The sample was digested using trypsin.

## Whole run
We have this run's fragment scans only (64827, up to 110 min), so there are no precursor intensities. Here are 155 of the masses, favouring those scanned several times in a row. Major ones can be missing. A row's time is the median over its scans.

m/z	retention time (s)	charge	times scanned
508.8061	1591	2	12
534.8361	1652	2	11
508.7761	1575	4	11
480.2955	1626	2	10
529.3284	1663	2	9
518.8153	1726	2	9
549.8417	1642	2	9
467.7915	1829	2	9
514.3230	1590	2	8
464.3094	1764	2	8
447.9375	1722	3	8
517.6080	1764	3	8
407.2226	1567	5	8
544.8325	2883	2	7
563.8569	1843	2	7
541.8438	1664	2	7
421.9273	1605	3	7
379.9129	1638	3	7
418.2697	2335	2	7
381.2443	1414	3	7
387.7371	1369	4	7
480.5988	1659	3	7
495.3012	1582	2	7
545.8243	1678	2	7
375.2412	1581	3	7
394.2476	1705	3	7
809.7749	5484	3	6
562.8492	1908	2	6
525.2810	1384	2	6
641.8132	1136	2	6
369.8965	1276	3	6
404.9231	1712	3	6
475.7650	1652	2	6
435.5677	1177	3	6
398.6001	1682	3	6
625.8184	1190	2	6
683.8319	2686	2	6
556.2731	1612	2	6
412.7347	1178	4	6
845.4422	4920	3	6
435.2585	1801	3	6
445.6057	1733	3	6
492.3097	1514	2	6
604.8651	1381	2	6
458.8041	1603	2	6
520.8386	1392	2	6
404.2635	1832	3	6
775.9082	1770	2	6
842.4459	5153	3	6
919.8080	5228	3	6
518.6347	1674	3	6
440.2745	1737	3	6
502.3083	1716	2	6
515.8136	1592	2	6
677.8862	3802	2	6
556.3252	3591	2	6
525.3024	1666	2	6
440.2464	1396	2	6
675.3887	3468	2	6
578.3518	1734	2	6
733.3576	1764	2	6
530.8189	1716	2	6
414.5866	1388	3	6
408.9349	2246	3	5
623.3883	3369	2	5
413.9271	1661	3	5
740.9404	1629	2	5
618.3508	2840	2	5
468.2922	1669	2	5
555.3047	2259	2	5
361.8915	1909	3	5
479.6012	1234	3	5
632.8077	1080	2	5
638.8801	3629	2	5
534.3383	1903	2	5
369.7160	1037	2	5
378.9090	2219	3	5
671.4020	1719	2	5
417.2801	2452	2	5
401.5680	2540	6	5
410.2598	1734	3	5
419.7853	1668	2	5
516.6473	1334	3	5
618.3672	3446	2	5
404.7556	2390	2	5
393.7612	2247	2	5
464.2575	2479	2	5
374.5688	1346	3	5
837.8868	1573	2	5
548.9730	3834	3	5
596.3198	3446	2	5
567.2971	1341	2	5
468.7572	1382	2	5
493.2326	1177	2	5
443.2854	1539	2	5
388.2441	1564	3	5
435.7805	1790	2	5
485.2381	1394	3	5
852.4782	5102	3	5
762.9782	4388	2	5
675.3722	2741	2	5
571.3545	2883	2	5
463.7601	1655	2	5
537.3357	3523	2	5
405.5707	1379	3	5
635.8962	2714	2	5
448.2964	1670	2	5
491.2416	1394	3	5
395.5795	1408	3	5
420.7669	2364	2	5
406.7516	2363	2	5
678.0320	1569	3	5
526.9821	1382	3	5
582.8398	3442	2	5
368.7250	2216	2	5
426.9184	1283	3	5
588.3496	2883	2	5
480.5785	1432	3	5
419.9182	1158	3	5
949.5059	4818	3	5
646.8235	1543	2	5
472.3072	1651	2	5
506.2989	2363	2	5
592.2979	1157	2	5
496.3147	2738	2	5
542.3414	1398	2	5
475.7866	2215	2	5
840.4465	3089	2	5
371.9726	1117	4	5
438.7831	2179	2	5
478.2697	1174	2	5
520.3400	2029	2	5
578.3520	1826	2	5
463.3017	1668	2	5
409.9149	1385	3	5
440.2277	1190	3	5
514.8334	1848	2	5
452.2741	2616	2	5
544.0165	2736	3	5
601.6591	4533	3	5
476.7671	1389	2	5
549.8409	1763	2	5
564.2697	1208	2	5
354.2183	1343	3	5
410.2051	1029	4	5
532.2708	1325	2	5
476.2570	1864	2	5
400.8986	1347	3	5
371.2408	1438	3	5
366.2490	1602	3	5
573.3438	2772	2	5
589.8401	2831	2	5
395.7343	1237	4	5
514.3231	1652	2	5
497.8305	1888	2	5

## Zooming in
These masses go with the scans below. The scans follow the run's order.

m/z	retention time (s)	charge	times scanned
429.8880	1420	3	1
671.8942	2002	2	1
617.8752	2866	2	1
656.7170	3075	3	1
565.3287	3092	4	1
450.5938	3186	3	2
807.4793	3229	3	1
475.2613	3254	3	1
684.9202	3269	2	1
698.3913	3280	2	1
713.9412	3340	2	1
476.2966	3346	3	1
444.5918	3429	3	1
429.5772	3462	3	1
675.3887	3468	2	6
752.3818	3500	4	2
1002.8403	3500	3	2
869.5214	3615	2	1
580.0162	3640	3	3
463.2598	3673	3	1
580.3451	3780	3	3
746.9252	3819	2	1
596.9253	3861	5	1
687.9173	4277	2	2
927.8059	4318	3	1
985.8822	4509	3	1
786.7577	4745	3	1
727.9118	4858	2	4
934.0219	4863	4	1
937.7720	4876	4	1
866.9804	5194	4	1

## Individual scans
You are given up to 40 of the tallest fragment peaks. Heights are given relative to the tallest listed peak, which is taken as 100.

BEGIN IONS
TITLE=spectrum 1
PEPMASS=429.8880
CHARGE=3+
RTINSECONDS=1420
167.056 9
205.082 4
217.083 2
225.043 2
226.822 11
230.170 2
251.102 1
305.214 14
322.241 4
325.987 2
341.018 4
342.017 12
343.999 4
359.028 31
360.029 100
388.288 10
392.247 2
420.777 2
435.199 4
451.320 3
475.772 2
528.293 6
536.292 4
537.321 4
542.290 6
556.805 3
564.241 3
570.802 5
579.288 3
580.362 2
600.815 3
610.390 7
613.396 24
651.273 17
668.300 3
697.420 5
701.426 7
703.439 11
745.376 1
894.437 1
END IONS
Suggested sequence: SERYDK[TMTpro]GE, fairly confident
Peak assignments: 651.273 -> b5 | 305.214 -> tag ion | 542.290 -> b6++ | 570.802 -> b7++ | 205.082 -> y2 | 536.292 -> y6++ | 600.815 -> y7++ | 217.083 -> b2

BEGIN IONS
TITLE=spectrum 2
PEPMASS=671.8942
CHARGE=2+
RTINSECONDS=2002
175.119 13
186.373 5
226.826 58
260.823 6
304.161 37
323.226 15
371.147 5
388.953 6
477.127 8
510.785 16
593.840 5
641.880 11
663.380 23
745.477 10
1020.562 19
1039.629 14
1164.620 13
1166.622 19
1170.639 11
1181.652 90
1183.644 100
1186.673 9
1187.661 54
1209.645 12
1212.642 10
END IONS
Suggested sequence: unassigned

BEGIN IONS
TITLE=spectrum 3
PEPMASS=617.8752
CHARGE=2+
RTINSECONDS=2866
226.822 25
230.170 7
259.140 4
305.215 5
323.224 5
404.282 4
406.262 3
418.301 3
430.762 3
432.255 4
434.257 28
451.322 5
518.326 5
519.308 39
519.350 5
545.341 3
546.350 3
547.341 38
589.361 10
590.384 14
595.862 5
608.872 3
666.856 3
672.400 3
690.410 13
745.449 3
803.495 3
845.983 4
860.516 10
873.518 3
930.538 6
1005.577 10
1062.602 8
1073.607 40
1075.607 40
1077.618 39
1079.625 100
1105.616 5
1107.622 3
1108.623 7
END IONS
Suggested sequence: [TMTpro]-GGVATIGVTR, fairly confident
Peak assignments: 690.410 -> b5 | 860.516 -> b7 | 589.361 -> b4 | 518.326 -> b3 | 305.215 -> tag ion | 432.255 -> y4 | 259.140 -> y2-NH3 | 608.872 -> p-H2O++ | 803.495 -> b6 | 873.518 -> y9 | 672.400 -> b5-H2O | 545.341 -> y5

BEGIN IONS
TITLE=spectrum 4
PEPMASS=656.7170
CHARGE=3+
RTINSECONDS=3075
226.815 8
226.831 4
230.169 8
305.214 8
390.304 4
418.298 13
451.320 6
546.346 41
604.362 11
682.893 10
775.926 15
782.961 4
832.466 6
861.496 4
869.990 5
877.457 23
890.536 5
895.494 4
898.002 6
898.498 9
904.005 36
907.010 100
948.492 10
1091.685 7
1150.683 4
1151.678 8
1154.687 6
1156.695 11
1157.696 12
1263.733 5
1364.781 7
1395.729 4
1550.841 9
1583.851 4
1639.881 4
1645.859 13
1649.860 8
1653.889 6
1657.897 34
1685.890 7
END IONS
Suggested sequence: [TMTpro]-LGETGDAIAK[TMTpro]QTR, confident
Peak assignments: 546.346 -> y7++ | 877.457 -> b6 | 775.926 -> y12++ | 418.298 -> b1 | 604.362 -> b3 | 682.893 -> y10++ | 948.492 -> b7 | 1550.841 -> y12 | 305.214 -> tag ion | 1091.685 -> y7 | 1364.781 -> y10 | 1263.733 -> y9 | 890.536 -> y5-NH3 | 390.304 -> a1 | 782.961 -> b10++

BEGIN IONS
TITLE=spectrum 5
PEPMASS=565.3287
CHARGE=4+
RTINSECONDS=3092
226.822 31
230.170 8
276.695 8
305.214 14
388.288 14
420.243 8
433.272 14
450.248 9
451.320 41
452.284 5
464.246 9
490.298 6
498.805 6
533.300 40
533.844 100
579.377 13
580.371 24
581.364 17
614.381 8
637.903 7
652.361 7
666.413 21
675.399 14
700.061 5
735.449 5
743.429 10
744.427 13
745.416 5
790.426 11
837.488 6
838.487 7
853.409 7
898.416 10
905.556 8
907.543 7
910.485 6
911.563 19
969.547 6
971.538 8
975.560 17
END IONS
Suggested sequence: [TMTpro]-QLEN[Deamidated]HGLK[TMTpro]DYK[TMTpro], confident
Peak assignments: 451.320 -> y1 | 666.413 -> y6++ | 581.364 -> y4++ | 675.399 -> b3 | 433.272 -> b1 | 305.214 -> tag ion | 790.426 -> b4 | 464.246 -> b5++ | 614.381 -> y2 | 637.903 -> y5++ | 490.298 -> y7+++

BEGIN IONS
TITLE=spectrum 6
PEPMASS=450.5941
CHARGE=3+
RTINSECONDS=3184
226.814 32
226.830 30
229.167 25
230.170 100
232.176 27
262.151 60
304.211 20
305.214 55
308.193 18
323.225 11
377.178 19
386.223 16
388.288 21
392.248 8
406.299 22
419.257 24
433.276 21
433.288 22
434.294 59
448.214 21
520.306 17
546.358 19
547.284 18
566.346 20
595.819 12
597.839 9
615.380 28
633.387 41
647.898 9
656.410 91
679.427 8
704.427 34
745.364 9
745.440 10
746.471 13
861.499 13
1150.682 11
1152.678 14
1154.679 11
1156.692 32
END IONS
Suggested sequence: [TMTpro]-GALSAVVADSR, confident
Peak assignments: 262.151 -> y2 | 305.214 -> tag ion | 633.387 -> b4 | 704.427 -> b5 | 615.380 -> b4-H2O | 433.276 -> b2 | 448.214 -> y4 | 377.178 -> y3 | 546.358 -> b3 | 547.284 -> y5

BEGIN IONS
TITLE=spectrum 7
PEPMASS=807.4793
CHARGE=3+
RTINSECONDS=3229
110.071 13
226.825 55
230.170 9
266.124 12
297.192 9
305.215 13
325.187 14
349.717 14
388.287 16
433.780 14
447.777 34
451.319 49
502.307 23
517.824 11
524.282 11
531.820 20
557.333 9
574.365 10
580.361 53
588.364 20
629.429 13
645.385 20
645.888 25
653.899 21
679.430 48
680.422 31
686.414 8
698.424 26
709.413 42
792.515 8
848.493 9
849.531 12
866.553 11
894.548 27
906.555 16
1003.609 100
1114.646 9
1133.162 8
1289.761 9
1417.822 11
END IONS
Suggested sequence: HQK[TMTpro]PVPALNQPGGIVEK[TMTpro], confident
Peak assignments: 1003.609 -> y7 | 580.361 -> y2 | 451.319 -> y1 | 679.430 -> y3 | 709.413 -> b10++ | 447.777 -> b5++ | 680.422 -> b3-H2O | 894.548 -> b5 | 698.424 -> b3 | 645.888 -> b9++ 13C | 502.307 -> y7++ | 531.820 -> b7++ | 645.385 -> b9++ | 588.364 -> b8++ | 906.555 -> y6 | 325.187 -> internal PGGI | 349.717 -> b3++ | 629.429 -> internal K[TMTpro]PV | 110.071 -> H immonium | 305.215 -> tag ion | 849.531 -> y5 | 266.124 -> b2 | 524.282 -> internal PALNQ | 1417.822 -> b10 | 866.553 -> a5 | 1114.646 -> y8-NH3 | 1289.761 -> b9 | 557.333 -> y8-H2O++ | 792.515 -> y4

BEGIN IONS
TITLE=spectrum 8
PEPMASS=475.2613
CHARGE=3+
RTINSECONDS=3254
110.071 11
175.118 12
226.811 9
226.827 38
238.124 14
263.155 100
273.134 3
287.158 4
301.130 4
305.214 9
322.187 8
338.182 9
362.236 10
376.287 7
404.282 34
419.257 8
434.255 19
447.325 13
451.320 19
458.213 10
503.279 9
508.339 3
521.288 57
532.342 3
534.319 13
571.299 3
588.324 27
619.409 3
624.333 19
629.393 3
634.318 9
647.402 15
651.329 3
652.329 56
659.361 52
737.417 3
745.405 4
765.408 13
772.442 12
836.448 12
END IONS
Suggested sequence: [TMTpro]-ESMIAIHYR, confident
Peak assignments: 521.288 -> b2 | 652.329 -> b3 | 659.361 -> y5 | 588.324 -> y4 | 624.333 -> a3 | 434.255 -> b1 | 238.124 -> y3++ | 765.408 -> b4 | 772.442 -> y6 | 175.118 -> y1 | 836.448 -> b5 | 110.071 -> H immonium | 458.213 -> y3-NH3 | 338.182 -> y2 | 634.318 -> b3-H2O | 305.214 -> tag ion | 503.279 -> b2-H2O | 322.187 -> internal AIH | 301.130 -> internal HY | 273.134 -> internal HY-CO | 737.417 -> a4 | 571.299 -> y4-NH3

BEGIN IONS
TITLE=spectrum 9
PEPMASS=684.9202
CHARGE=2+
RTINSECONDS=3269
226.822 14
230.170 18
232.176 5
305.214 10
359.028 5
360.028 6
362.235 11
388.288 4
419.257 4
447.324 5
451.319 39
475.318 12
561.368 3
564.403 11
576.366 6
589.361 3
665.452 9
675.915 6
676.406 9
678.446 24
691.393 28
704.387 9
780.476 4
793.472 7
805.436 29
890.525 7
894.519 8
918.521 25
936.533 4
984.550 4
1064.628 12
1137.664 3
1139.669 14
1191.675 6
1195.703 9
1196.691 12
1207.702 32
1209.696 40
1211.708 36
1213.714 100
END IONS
Suggested sequence: [TMTpro]-GLTDNIK[TMTpro], fairly confident
Peak assignments: 451.319 -> y1 | 805.436 -> b5 | 691.393 -> b4 | 918.521 -> b6 | 678.446 -> y3 | 475.318 -> b2 | 362.235 -> b1 | 564.403 -> y2 | 305.214 -> tag ion | 676.406 -> p-NH3++ | 894.519 -> y5 | 793.472 -> y4 | 890.525 -> a6 | 675.915 -> p-H2O++ | 576.366 -> b3 | 447.324 -> a2

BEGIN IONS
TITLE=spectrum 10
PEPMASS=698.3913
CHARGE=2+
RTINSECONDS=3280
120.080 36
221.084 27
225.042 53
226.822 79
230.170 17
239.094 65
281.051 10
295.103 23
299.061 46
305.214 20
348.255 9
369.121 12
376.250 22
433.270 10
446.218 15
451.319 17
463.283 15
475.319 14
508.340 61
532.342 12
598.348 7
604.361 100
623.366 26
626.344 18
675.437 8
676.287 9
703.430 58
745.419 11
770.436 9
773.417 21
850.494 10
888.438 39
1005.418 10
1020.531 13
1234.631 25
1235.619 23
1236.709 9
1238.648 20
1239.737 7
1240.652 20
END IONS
Suggested sequence: [TMTpro]-ASYFN[Deamidated]GK[TMTpro], confident
Peak assignments: 508.340 -> y2 | 888.438 -> b5 | 120.080 -> F immonium | 623.366 -> y3 | 376.250 -> b1 | 773.417 -> b4 | 305.214 -> tag ion | 626.344 -> b3 | 451.319 -> y1 | 463.283 -> b2 | 1020.531 -> y6 | 745.419 -> a4 | 770.436 -> y4 | 348.255 -> a1 | 598.348 -> a3

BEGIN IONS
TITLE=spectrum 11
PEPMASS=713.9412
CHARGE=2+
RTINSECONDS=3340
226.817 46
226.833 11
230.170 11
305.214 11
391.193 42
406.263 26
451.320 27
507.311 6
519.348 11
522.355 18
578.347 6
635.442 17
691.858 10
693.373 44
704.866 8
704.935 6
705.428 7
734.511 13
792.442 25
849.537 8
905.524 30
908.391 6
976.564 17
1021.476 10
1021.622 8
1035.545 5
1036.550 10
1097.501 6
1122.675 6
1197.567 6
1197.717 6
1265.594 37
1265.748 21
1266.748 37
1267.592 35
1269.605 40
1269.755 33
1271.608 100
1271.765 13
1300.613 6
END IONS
Suggested sequence: [TMTpro]-TTADVLAK[TMTpro], confident
Peak assignments: 693.373 -> b4 | 905.524 -> b6 | 451.320 -> y1 | 406.263 -> b1 | 792.442 -> b5 | 522.355 -> y2 | 976.564 -> b7 | 635.442 -> y3 | 734.511 -> y4 | 305.214 -> tag ion | 849.537 -> y5 | 1021.622 -> y7 | 705.428 -> p-NH3++ | 704.935 -> p-H2O++ | 507.311 -> b2 | 578.347 -> b3

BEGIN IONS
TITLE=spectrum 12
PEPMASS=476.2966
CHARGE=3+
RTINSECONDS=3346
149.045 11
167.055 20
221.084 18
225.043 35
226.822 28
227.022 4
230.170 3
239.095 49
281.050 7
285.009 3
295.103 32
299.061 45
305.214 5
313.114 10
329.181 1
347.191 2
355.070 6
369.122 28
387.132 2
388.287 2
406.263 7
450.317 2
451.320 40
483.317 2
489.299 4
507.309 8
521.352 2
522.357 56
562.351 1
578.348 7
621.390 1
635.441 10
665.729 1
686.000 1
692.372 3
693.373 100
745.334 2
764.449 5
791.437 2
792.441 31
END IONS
Same neutral mass as scan 11, in a different charge state and at about the same time. The peaks in common include scan 11's b1, b2, b3, b4, b5, y1, y2 and y3.
Suggested sequence: [TMTpro]-TTADVLAK[TMTpro], confident
Peak assignments: 693.373 -> b4 | 522.357 -> y2 | 451.320 -> y1 | 792.441 -> b5 | 635.441 -> y3 | 507.309 -> b2 | 578.348 -> b3 | 406.263 -> b1 | 764.449 -> a5 | 305.214 -> tag ion | 489.299 -> b2-H2O

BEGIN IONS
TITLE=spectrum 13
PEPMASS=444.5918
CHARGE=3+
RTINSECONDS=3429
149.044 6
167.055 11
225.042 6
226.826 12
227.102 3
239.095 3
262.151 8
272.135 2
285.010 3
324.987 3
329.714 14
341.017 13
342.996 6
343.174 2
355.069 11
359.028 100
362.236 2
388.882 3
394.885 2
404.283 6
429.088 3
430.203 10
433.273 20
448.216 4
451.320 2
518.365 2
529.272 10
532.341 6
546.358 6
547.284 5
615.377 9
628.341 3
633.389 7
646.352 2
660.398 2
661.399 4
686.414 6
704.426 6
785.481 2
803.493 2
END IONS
Relative to scan 6, the neutral mass is about 18.01 Da lighter. Shared peaks include that scan's b2, b3, b4, b5 and y2. Shifted by that mass: that scan's y4 to 430.203, y5 to 529.272.
Suggested sequence: [TMTpro]-GALSAVVAD[Dehydrated]SR, leaning
Peak assignments: 433.273 -> b2 | 430.203 -> y4 | 529.272 -> y5 | 615.377 -> b4-H2O | 262.151 -> y2 | 633.389 -> b4 | 704.426 -> b5 | 686.414 -> b5-H2O | 546.358 -> b3 | 628.341 -> y6 | 362.236 -> b1 | 803.493 -> b6 | 785.481 -> b6-H2O | 518.365 -> a3

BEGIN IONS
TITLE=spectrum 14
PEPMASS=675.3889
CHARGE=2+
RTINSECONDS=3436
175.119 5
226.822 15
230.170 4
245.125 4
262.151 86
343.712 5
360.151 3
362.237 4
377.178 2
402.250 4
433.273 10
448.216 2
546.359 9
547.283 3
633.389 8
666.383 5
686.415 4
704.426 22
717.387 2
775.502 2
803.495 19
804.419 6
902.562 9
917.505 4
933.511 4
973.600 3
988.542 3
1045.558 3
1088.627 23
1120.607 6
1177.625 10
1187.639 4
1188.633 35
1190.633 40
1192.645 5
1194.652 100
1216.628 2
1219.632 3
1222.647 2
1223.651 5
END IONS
The same neutral mass as scan 6, in a different charge state, but 4 min later. Shared peaks include scan 6's b2, b3, b4, b5, y2, y3, y4 and y5.
Suggested sequence: [TMTpro]-GALSAVVADSR, confident
Peak assignments: 262.151 -> y2 | 1088.627 -> b9 | 704.426 -> b5 | 803.495 -> b6 | 433.273 -> b2 | 546.359 -> b3 | 902.562 -> b7 | 633.389 -> b4 | 804.419 -> y8 | 175.119 -> y1 | 666.383 -> p-H2O++ | 362.237 -> b1 | 245.125 -> y2-NH3 | 917.505 -> y9 | 686.415 -> b5-H2O | 988.542 -> y10 | 973.600 -> b8 | 360.151 -> y3-NH3 | 547.283 -> y5 | 717.387 -> y7 | 775.502 -> a6 | 448.216 -> y4 | 377.178 -> y3

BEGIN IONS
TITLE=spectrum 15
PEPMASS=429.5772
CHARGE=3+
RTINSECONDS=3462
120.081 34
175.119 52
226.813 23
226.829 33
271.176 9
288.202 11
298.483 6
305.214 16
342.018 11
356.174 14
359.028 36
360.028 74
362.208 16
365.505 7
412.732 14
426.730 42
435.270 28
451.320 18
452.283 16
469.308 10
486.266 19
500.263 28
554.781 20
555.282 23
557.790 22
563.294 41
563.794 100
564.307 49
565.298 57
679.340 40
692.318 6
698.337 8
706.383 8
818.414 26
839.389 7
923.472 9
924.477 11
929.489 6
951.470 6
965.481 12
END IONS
Suggested sequence: [TMTpro]-FRDEFLR, confident
Peak assignments: 175.119 -> y1 | 426.730 -> b4++ | 679.340 -> y5 | 120.081 -> F immonium | 435.270 -> y3 | 500.263 -> b5++ | 818.414 -> y6-NH3 | 362.208 -> b3++ | 305.214 -> tag ion | 452.283 -> b1 | 288.202 -> y2 | 271.176 -> y2-NH3 | 706.383 -> b3-NH3

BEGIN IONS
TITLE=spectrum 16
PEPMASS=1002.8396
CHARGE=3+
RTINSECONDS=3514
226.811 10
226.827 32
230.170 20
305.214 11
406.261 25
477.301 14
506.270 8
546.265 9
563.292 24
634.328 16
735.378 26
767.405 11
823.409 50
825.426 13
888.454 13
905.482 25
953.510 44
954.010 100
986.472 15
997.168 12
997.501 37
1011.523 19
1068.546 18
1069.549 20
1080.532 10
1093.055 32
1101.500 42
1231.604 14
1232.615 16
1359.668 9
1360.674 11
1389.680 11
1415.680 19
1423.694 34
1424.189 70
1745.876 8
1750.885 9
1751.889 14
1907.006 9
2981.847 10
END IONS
Suggested sequence: [TMTpro]-TASSGDYN[Deamidated]K[TMTpro]NQYYGITAGPAYR, confident
Peak assignments: 823.409 -> b6 | 953.510 -> y14++ | 1101.500 -> b8 | 997.501 -> p-NH3+++ 13C | 735.378 -> y7 | 905.482 -> y9 | 406.261 -> b1 | 563.292 -> y5 | 1069.549 -> y10 13C | 1068.546 -> y10 | 1232.615 -> y11 13C | 634.328 -> y6 | 986.472 -> b7 | 1231.604 -> y11 | 477.301 -> b2 | 888.454 -> b11++ | 997.168 -> p-NH3+++ | 767.405 -> b9++ | 1360.674 -> y12 13C | 305.214 -> tag ion | 546.265 -> y5-NH3 | 1359.668 -> y12 | 506.270 -> y4

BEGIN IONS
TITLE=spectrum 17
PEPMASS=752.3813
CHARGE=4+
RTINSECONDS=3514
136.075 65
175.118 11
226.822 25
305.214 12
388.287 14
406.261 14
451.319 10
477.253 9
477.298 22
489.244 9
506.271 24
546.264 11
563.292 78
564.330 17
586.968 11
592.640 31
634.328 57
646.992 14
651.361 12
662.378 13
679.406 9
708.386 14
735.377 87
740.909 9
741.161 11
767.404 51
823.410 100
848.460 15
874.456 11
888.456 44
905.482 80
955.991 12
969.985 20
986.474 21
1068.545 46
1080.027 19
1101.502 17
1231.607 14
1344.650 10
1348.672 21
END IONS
The same neutral mass as scan 16, at another charge and at about the same time. The peaks in common include scan 16's b11++, y4, y5, y6, y7, y9, y10 and y11.
Suggested sequence: [TMTpro]-TASSGDYN[Deamidated]K[TMTpro]NQYYGITAGPAYR, fairly confident
Peak assignments: 823.410 -> b6 | 735.377 -> y7 | 905.482 -> y9 | 563.292 -> y5 | 136.075 -> Y immonium | 634.328 -> y6 | 767.404 -> b9++ | 1068.545 -> y10 | 888.456 -> b11++ | 506.271 -> y4 | 477.298 -> b2 | 986.474 -> b7 | 969.985 -> b12++ | 1080.027 -> b14++ | 564.330 -> b3 | 1101.502 -> b8 | 848.460 -> y8 | 1231.607 -> y11 | 406.261 -> b1 | 708.386 -> b5 | 662.378 -> internal N[Deamidated]K[TMTpro]N | 651.361 -> b4 | 305.214 -> tag ion | 175.118 -> y1 | 546.264 -> y5-NH3 | 489.244 -> y4-NH3

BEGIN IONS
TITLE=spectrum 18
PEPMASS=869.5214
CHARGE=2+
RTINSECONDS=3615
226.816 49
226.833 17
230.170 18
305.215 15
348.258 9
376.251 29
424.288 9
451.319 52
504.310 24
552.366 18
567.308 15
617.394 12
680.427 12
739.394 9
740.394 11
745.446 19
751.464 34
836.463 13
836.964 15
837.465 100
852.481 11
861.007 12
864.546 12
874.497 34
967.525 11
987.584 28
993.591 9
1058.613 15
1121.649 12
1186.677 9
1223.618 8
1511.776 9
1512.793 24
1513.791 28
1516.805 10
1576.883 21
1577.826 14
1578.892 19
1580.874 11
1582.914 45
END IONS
Suggested sequence: [TMTpro]-AQLQEIAQTK[TMTpro], confident
Peak assignments: 451.319 -> y1 | 874.497 -> b5 | 751.464 -> y4 | 376.251 -> b1 | 987.584 -> b6 | 504.310 -> b2 | 745.446 -> b4 | 552.366 -> y2 | 1058.613 -> b7 | 305.215 -> tag ion | 617.394 -> b3 | 861.007 -> p-NH3++ | 680.427 -> y3 | 1121.649 -> y7 | 864.546 -> y5 | 993.591 -> y6 | 1186.677 -> b8 | 348.258 -> a1

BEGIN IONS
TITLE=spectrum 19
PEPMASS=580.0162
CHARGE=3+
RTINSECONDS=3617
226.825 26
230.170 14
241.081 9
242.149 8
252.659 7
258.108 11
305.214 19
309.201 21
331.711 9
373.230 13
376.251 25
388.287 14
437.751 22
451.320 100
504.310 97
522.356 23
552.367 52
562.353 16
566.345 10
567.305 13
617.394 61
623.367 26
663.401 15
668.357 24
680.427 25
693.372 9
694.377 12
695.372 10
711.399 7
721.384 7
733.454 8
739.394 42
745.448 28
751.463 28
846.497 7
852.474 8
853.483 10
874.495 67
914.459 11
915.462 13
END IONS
The same neutral mass as scan 18, at another charge and at about the same time. The peaks in common include that scan's b2, b3, b4, b5, y1, y2, y3 and y4.
Suggested sequence: [TMTpro]-AQLQEIAQTK[TMTpro], confident
Peak assignments: 451.320 -> y1 | 504.310 -> b2 | 874.495 -> b5 | 617.394 -> b3 | 552.367 -> y2 | 745.448 -> b4 | 751.463 -> y4 | 680.427 -> y3 | 376.251 -> b1 | 305.214 -> tag ion | 663.401 -> y3-NH3 | 258.108 -> internal QE | 331.711 -> y3-H2O++ | 242.149 -> internal QL | 733.454 -> y4-H2O | 846.497 -> a5
Likely also present: [TMTpro]-FDTALNM[Oxidation]GDK[TMTpro], 3+, precursor 579.31. Ions: 566.345 -> y2 | 623.367 -> y3 | 668.357 -> b3 | 739.394 -> b4 | 852.474 -> b5

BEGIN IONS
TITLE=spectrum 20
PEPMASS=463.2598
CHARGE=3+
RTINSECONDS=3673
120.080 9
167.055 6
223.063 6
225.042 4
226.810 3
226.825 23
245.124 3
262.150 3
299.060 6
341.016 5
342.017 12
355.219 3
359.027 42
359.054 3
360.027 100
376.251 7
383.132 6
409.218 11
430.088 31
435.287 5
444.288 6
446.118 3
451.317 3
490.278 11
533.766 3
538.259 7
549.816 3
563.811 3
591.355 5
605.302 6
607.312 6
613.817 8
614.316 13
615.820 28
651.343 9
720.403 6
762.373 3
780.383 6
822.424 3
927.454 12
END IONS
Suggested sequence: [TMTpro]-RFELEFSR, confident
Peak assignments: 927.454 -> y7 | 409.218 -> y3 | 490.278 -> b5++ | 651.343 -> y5 | 120.080 -> F immonium | 538.259 -> y4 | 720.403 -> b3-NH3 | 780.383 -> y6 | 591.355 -> b2-NH3 | 262.150 -> y2 | 762.373 -> y6-H2O | 245.124 -> y2-NH3 | 563.811 -> b6++

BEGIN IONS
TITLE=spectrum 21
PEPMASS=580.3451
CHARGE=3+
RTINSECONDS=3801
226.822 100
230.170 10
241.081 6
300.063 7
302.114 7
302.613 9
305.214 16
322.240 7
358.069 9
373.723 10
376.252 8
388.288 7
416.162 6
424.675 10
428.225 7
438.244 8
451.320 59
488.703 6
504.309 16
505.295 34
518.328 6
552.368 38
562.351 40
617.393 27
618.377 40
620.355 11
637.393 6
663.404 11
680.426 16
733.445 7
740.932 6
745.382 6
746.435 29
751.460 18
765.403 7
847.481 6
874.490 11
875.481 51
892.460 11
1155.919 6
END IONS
Against scan 18, the neutral mass is about 0.99 Da heavier. Recurring here: that scan's b1, y1, y2, y3 and y4. Shifted by that mass: scan 18's b2 to 505.295, b3 to 618.377, b4 to 746.435, b5 to 875.481.
Suggested sequence: [TMTpro]-AQ[Deamidated]LQEIAQTK[TMTpro], tentative / [TMTpro]-AQLQ[Deamidated]EIAQTK[TMTpro], tentative
Same sequence; the site is what is uncertain.
Peak assignments (top candidate): 451.320 -> y1 | 875.481 -> b5 | 618.377 -> b3 | 552.368 -> y2 | 505.295 -> b2 | 746.435 -> b4 | 751.460 -> y4 | 305.214 -> tag ion | 680.426 -> y3 | 663.404 -> y3-NH3 | 376.252 -> b1 | 847.481 -> a5

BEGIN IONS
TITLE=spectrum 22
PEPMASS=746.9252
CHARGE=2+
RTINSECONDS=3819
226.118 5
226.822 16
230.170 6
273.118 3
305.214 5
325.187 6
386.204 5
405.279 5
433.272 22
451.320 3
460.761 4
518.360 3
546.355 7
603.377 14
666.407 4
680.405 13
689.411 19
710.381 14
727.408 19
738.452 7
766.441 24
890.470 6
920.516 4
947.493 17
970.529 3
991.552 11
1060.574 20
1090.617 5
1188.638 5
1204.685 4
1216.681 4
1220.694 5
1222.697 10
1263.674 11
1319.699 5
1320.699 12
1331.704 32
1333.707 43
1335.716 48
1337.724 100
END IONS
Suggested sequence: [TMTpro]-QLGYPGAVLRD, confident
Peak assignments: 766.441 -> b4 | 433.272 -> b1 | 1060.574 -> y10 | 727.408 -> y7 | 947.493 -> y9 | 710.381 -> y7-NH3 | 603.377 -> b3 | 680.405 -> b10++ | 991.552 -> b7 | 546.355 -> b2 | 325.187 -> internal PGAV | 890.470 -> y8 | 1090.617 -> b8 | 305.214 -> tag ion | 226.118 -> internal PGA | 405.279 -> a1 | 386.204 -> y3-NH3 | 920.516 -> b6 | 273.118 -> y2-NH3 | 518.360 -> a2

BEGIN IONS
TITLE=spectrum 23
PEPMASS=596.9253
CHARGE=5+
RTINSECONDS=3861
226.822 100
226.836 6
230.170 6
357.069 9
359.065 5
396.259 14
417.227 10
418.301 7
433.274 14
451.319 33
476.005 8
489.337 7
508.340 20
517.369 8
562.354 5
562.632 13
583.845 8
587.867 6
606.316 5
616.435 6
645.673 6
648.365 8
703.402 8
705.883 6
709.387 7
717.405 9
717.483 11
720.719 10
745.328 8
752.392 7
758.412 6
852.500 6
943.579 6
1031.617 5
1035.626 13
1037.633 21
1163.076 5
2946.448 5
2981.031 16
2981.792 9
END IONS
Suggested sequence: [TMTpro]-QFELQVRPMHDEFVEPSK[TMTpro]R, fairly confident
Peak assignments: 433.274 -> b1 | 396.259 -> y4++ | 562.632 -> b11+++ | 717.405 -> b9++ | 583.845 -> y7++ | 648.365 -> y8++ | 709.387 -> b3 | 705.883 -> y9++

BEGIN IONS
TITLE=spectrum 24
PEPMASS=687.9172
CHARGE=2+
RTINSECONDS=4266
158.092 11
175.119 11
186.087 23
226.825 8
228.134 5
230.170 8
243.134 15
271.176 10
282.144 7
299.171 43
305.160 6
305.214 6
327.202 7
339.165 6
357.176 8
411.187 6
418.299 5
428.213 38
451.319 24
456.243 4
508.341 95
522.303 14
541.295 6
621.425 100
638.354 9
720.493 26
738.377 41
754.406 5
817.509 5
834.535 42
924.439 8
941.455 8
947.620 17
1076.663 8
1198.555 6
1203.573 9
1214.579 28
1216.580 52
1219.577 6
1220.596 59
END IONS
Suggested sequence: NALEINVLGK[TMTpro], confident
Peak assignments: 621.425 -> y3 | 508.341 -> y2 | 299.171 -> b3 | 834.535 -> y5 | 428.213 -> b4 | 720.493 -> y4 | 451.319 -> y1 | 186.087 -> b2 | 947.620 -> y6 | 243.134 -> internal LE | 158.092 -> a2 | 271.176 -> a3 | 1076.663 -> y7 | 357.176 -> internal EIN | 282.144 -> b3-NH3 | 327.202 -> internal INV | 411.187 -> b4-NH3 | 339.165 -> internal EIN-H2O | 305.214 -> tag ion | 541.295 -> b5 | 754.406 -> b7 | 228.134 -> internal IN | 817.509 -> y5-NH3 | 456.243 -> internal EINV

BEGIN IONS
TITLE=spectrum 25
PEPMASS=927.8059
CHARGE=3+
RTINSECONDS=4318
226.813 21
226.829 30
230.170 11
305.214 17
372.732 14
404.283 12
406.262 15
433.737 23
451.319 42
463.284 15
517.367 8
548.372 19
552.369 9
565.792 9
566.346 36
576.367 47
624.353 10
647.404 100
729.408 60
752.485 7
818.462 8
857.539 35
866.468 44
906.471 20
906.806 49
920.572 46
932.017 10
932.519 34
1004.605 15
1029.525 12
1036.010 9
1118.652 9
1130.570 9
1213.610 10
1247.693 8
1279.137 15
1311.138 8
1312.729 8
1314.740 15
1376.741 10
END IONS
Suggested sequence: [TMTpro]-TGIAPLFNEEQM[Oxidation]TYHYDK[TMTpro], confident
Peak assignments: 647.404 -> b4 | 729.408 -> y3 | 906.806 -> p-CH4SO+++ 13C | 576.367 -> b3 | 866.468 -> y4 | 451.319 -> y1 | 566.346 -> y2 | 857.539 -> b6 | 433.737 -> y4++ | 906.471 -> p-CH4SO+++ | 548.372 -> a3 | 305.214 -> tag ion | 1004.605 -> b7 | 406.262 -> b1 | 463.284 -> b2 | 1029.525 -> y5 | 1376.741 -> b10 | 1213.610 -> y7-CH4SO | 1130.570 -> y6 | 1118.652 -> b8 | 565.792 -> y6++ | 1247.693 -> b9

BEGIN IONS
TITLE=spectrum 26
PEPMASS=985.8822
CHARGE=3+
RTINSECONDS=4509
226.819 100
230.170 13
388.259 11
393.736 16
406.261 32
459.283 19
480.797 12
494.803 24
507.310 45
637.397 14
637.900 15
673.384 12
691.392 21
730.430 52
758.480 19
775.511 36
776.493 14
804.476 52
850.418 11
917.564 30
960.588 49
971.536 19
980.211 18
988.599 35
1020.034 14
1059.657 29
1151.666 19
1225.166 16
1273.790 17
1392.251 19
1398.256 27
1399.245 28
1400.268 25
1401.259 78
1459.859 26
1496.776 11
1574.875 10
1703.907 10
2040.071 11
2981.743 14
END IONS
Suggested sequence: [TMTpro]-TTPSIIAYTQ[Deamidated]DGETLVGQPAK[TMTpro]R, confident
Peak assignments: 730.430 -> y11++ | 804.476 -> b5 | 960.588 -> y6 | 507.310 -> b2 | 775.511 -> y4 | 988.599 -> b7 | 406.261 -> b1 | 917.564 -> b6 | 1059.657 -> y7 | 1459.859 -> y11 | 691.392 -> b4 | 1151.666 -> b8 | 758.480 -> y4-NH3 | 980.211 -> p-NH3+++ | 1273.790 -> y9 | 1225.166 -> y20++ | 637.900 -> y9++ 13C | 637.397 -> y9++ | 1020.034 -> y16++ | 480.797 -> y6++ | 673.384 -> b4-H2O | 388.259 -> y4++ | 1496.776 -> b11 | 1703.907 -> y13 | 1574.875 -> y12

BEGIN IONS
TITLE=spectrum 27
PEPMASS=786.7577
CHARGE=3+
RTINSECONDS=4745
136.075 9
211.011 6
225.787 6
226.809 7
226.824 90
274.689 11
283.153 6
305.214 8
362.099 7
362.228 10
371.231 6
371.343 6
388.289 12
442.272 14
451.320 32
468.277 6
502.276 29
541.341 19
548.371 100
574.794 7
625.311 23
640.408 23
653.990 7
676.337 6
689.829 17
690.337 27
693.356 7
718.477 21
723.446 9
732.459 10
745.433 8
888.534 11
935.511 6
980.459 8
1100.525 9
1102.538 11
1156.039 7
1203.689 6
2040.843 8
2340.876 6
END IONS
Suggested sequence: [TMTpro]-HVVTFN[Deamidated]MDEYVGLPK[TMTpro], confident
Peak assignments: 548.371 -> y2 | 451.320 -> y1 | 502.276 -> b6++ | 690.337 -> b9++ 13C | 625.311 -> b8++ | 640.408 -> b3 | 718.477 -> y4 | 541.341 -> b2 | 689.829 -> b9++ | 442.272 -> b1 | 888.534 -> b5 | 274.689 -> y2++ | 362.228 -> b4-H2O++ | 136.075 -> Y immonium | 723.446 -> b4-H2O | 305.214 -> tag ion | 362.099 -> internal N[Deamidated]MD | 371.231 -> b4++

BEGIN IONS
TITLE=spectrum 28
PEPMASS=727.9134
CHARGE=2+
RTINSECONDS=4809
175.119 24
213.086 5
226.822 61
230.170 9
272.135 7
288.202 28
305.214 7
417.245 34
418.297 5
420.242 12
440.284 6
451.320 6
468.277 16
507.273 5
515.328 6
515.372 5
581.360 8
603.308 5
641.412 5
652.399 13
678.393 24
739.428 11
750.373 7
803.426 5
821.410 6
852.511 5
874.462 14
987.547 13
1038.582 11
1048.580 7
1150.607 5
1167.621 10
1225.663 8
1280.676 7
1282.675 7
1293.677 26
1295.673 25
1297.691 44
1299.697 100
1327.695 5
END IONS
Suggested sequence: [TMTpro]-YIASLADELR, confident
Peak assignments: 417.245 -> y3 | 288.202 -> y2 | 175.119 -> y1 | 468.277 -> b1 | 874.462 -> y8 | 652.399 -> b3 | 987.547 -> y9 | 1038.582 -> b7 | 739.428 -> b4 | 1167.621 -> b8 | 581.360 -> b2 | 305.214 -> tag ion | 440.284 -> a1 | 852.511 -> b5 | 603.308 -> y5 | 803.426 -> y7

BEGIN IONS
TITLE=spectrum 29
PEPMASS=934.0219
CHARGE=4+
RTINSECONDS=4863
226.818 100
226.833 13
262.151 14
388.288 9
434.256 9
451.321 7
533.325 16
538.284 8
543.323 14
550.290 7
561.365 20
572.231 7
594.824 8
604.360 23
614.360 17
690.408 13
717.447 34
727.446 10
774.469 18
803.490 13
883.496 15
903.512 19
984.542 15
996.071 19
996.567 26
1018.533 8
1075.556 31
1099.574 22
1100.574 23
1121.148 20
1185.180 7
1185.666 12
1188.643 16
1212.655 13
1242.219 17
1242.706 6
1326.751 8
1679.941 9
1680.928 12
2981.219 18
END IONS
Suggested sequence: [TMTpro]-EVALGENGIIEGAK[TMTpro]PGTVLIDM[Oxidation]SSIAPLASR, fairly confident
Peak assignments: 717.447 -> b4 | 1100.574 -> y11-CH4SO 13C | 604.360 -> b3 | 1099.574 -> y11-CH4SO | 561.365 -> internal GAK[TMTpro] | 903.512 -> b6 | 774.469 -> b5 | 614.360 -> y6 | 533.325 -> b2 | 883.496 -> y9-H2O | 984.542 -> y10-CH4SO | 262.151 -> y2 | 543.323 -> y5 | 1212.655 -> y12-CH4SO | 690.408 -> internal EGAK[TMTpro] | 727.446 -> y7 | 1679.941 -> y17-CH4SO | 434.256 -> b1

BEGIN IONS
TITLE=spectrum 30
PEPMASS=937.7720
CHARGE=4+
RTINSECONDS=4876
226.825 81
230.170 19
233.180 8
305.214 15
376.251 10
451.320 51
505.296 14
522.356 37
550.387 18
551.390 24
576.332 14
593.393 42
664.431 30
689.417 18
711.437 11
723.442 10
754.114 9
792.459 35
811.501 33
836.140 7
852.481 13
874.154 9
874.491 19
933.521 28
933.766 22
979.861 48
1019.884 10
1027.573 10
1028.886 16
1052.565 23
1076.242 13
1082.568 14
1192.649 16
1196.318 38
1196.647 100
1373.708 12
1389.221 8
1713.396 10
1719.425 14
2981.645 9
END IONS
Suggested sequence: [TMTpro]-AEALYTEIAK[TMTpro]K[TMTpro]EDMNTTDFAAAK[TMTpro], confident
Peak assignments: 451.320 -> y1 | 979.861 -> b18+++ | 593.393 -> y3 | 522.356 -> y2 | 792.459 -> b13+++ | 811.501 -> y5 | 664.431 -> y4 | 933.521 -> p-NH3++++ | 1052.565 -> b20+++ | 933.766 -> p-NH3++++ 13C | 874.491 -> b15+++ 13C | 689.417 -> b4 | 1028.886 -> b19+++ | 305.214 -> tag ion | 1082.568 -> b7 | 505.296 -> b2 | 576.332 -> b3 | 1076.242 -> b21+++ | 852.481 -> b5 | 1373.708 -> y10 | 1027.573 -> y7 | 376.251 -> b1 | 754.114 -> b12+++ | 874.154 -> b15+++ | 836.140 -> b14+++

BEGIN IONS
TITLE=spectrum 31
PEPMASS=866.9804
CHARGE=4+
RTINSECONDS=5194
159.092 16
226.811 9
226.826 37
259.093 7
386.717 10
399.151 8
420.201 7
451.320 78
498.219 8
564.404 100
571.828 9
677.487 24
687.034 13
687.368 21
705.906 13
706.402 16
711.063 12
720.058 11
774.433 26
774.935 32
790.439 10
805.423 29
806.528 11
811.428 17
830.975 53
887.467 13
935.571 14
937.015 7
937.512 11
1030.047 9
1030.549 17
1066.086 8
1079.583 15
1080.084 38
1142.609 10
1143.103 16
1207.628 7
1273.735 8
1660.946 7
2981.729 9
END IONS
Suggested sequence: [TMTpro]-QAGATGVVTALHHIPN[Deamidated]GEVWSVEEILK[TMTpro], fairly confident
Peak assignments: 564.404 -> y2 | 451.320 -> y1 | 830.975 -> b14++ | 1080.084 -> b19++ 13C | 774.935 -> b13++ 13C | 774.433 -> b13++ | 677.487 -> y3 | 687.368 -> b18+++ 13C | 1030.549 -> b18++ 13C | 706.402 -> b12++ 13C | 159.092 -> W immonium | 1079.583 -> b19++ | 935.571 -> y5 | 705.906 -> b12++ | 687.034 -> b18+++ | 806.528 -> y4 | 720.058 -> b19+++ | 937.512 -> b16++ 13C | 790.439 -> b6 | 1030.047 -> b18++ | 1273.735 -> b11 | 399.151 -> internal PN[Deamidated]GE | 498.219 -> internal PN[Deamidated]GEV | 937.015 -> b16++ | 259.093 -> internal EE | 1660.946 -> b14 | 1207.628 -> b21-NH3++

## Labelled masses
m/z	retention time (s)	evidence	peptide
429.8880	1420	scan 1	SERYDK[TMTpro]GE
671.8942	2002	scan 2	unlabelled
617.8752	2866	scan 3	[TMTpro]-GGVATIGVTR
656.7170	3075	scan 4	[TMTpro]-LGETGDAIAK[TMTpro]QTR
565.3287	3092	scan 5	[TMTpro]-QLEN[Deamidated]HGLK[TMTpro]DYK[TMTpro]
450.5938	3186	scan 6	[TMTpro]-GALSAVVADSR
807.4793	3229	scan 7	HQK[TMTpro]PVPALNQPGGIVEK[TMTpro]
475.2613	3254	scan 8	[TMTpro]-ESMIAIHYR
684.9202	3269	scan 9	[TMTpro]-GLTDNIK[TMTpro]
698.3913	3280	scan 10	[TMTpro]-ASYFN[Deamidated]GK[TMTpro]
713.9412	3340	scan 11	[TMTpro]-TTADVLAK[TMTpro]
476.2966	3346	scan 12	[TMTpro]-TTADVLAK[TMTpro]
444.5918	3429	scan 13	[TMTpro]-GALSAVVAD[Dehydrated]SR (uncertain)
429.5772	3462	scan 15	[TMTpro]-FRDEFLR
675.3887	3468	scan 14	[TMTpro]-GALSAVVADSR
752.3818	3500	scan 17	[TMTpro]-TASSGDYN[Deamidated]K[TMTpro]NQYYGITAGPAYR
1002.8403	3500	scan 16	[TMTpro]-TASSGDYN[Deamidated]K[TMTpro]NQYYGITAGPAYR
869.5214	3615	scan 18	[TMTpro]-AQLQEIAQTK[TMTpro]
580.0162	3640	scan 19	[TMTpro]-AQLQEIAQTK[TMTpro]
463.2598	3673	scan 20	[TMTpro]-RFELEFSR
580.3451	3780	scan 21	[TMTpro]-AQ[Deamidated]LQEIAQTK[TMTpro] (site uncertain)
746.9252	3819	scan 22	[TMTpro]-QLGYPGAVLRD
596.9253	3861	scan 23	[TMTpro]-QFELQVRPMHDEFVEPSK[TMTpro]R
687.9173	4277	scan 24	NALEINVLGK[TMTpro]
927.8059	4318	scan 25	[TMTpro]-TGIAPLFNEEQM[Oxidation]TYHYDK[TMTpro]
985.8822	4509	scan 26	[TMTpro]-TTPSIIAYTQ[Deamidated]DGETLVGQPAK[TMTpro]R
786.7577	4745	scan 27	[TMTpro]-HVVTFN[Deamidated]MDEYVGLPK[TMTpro]
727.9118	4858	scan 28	[TMTpro]-YIASLADELR
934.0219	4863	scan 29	[TMTpro]-EVALGENGIIEGAK[TMTpro]PGTVLIDM[Oxidation]SSIAPLASR
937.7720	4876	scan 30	[TMTpro]-AEALYTEIAK[TMTpro]K[TMTpro]EDMNTTDFAAAK[TMTpro]
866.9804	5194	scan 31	[TMTpro]-QAGATGVVTALHHIPN[Deamidated]GEVWSVEEILK[TMTpro]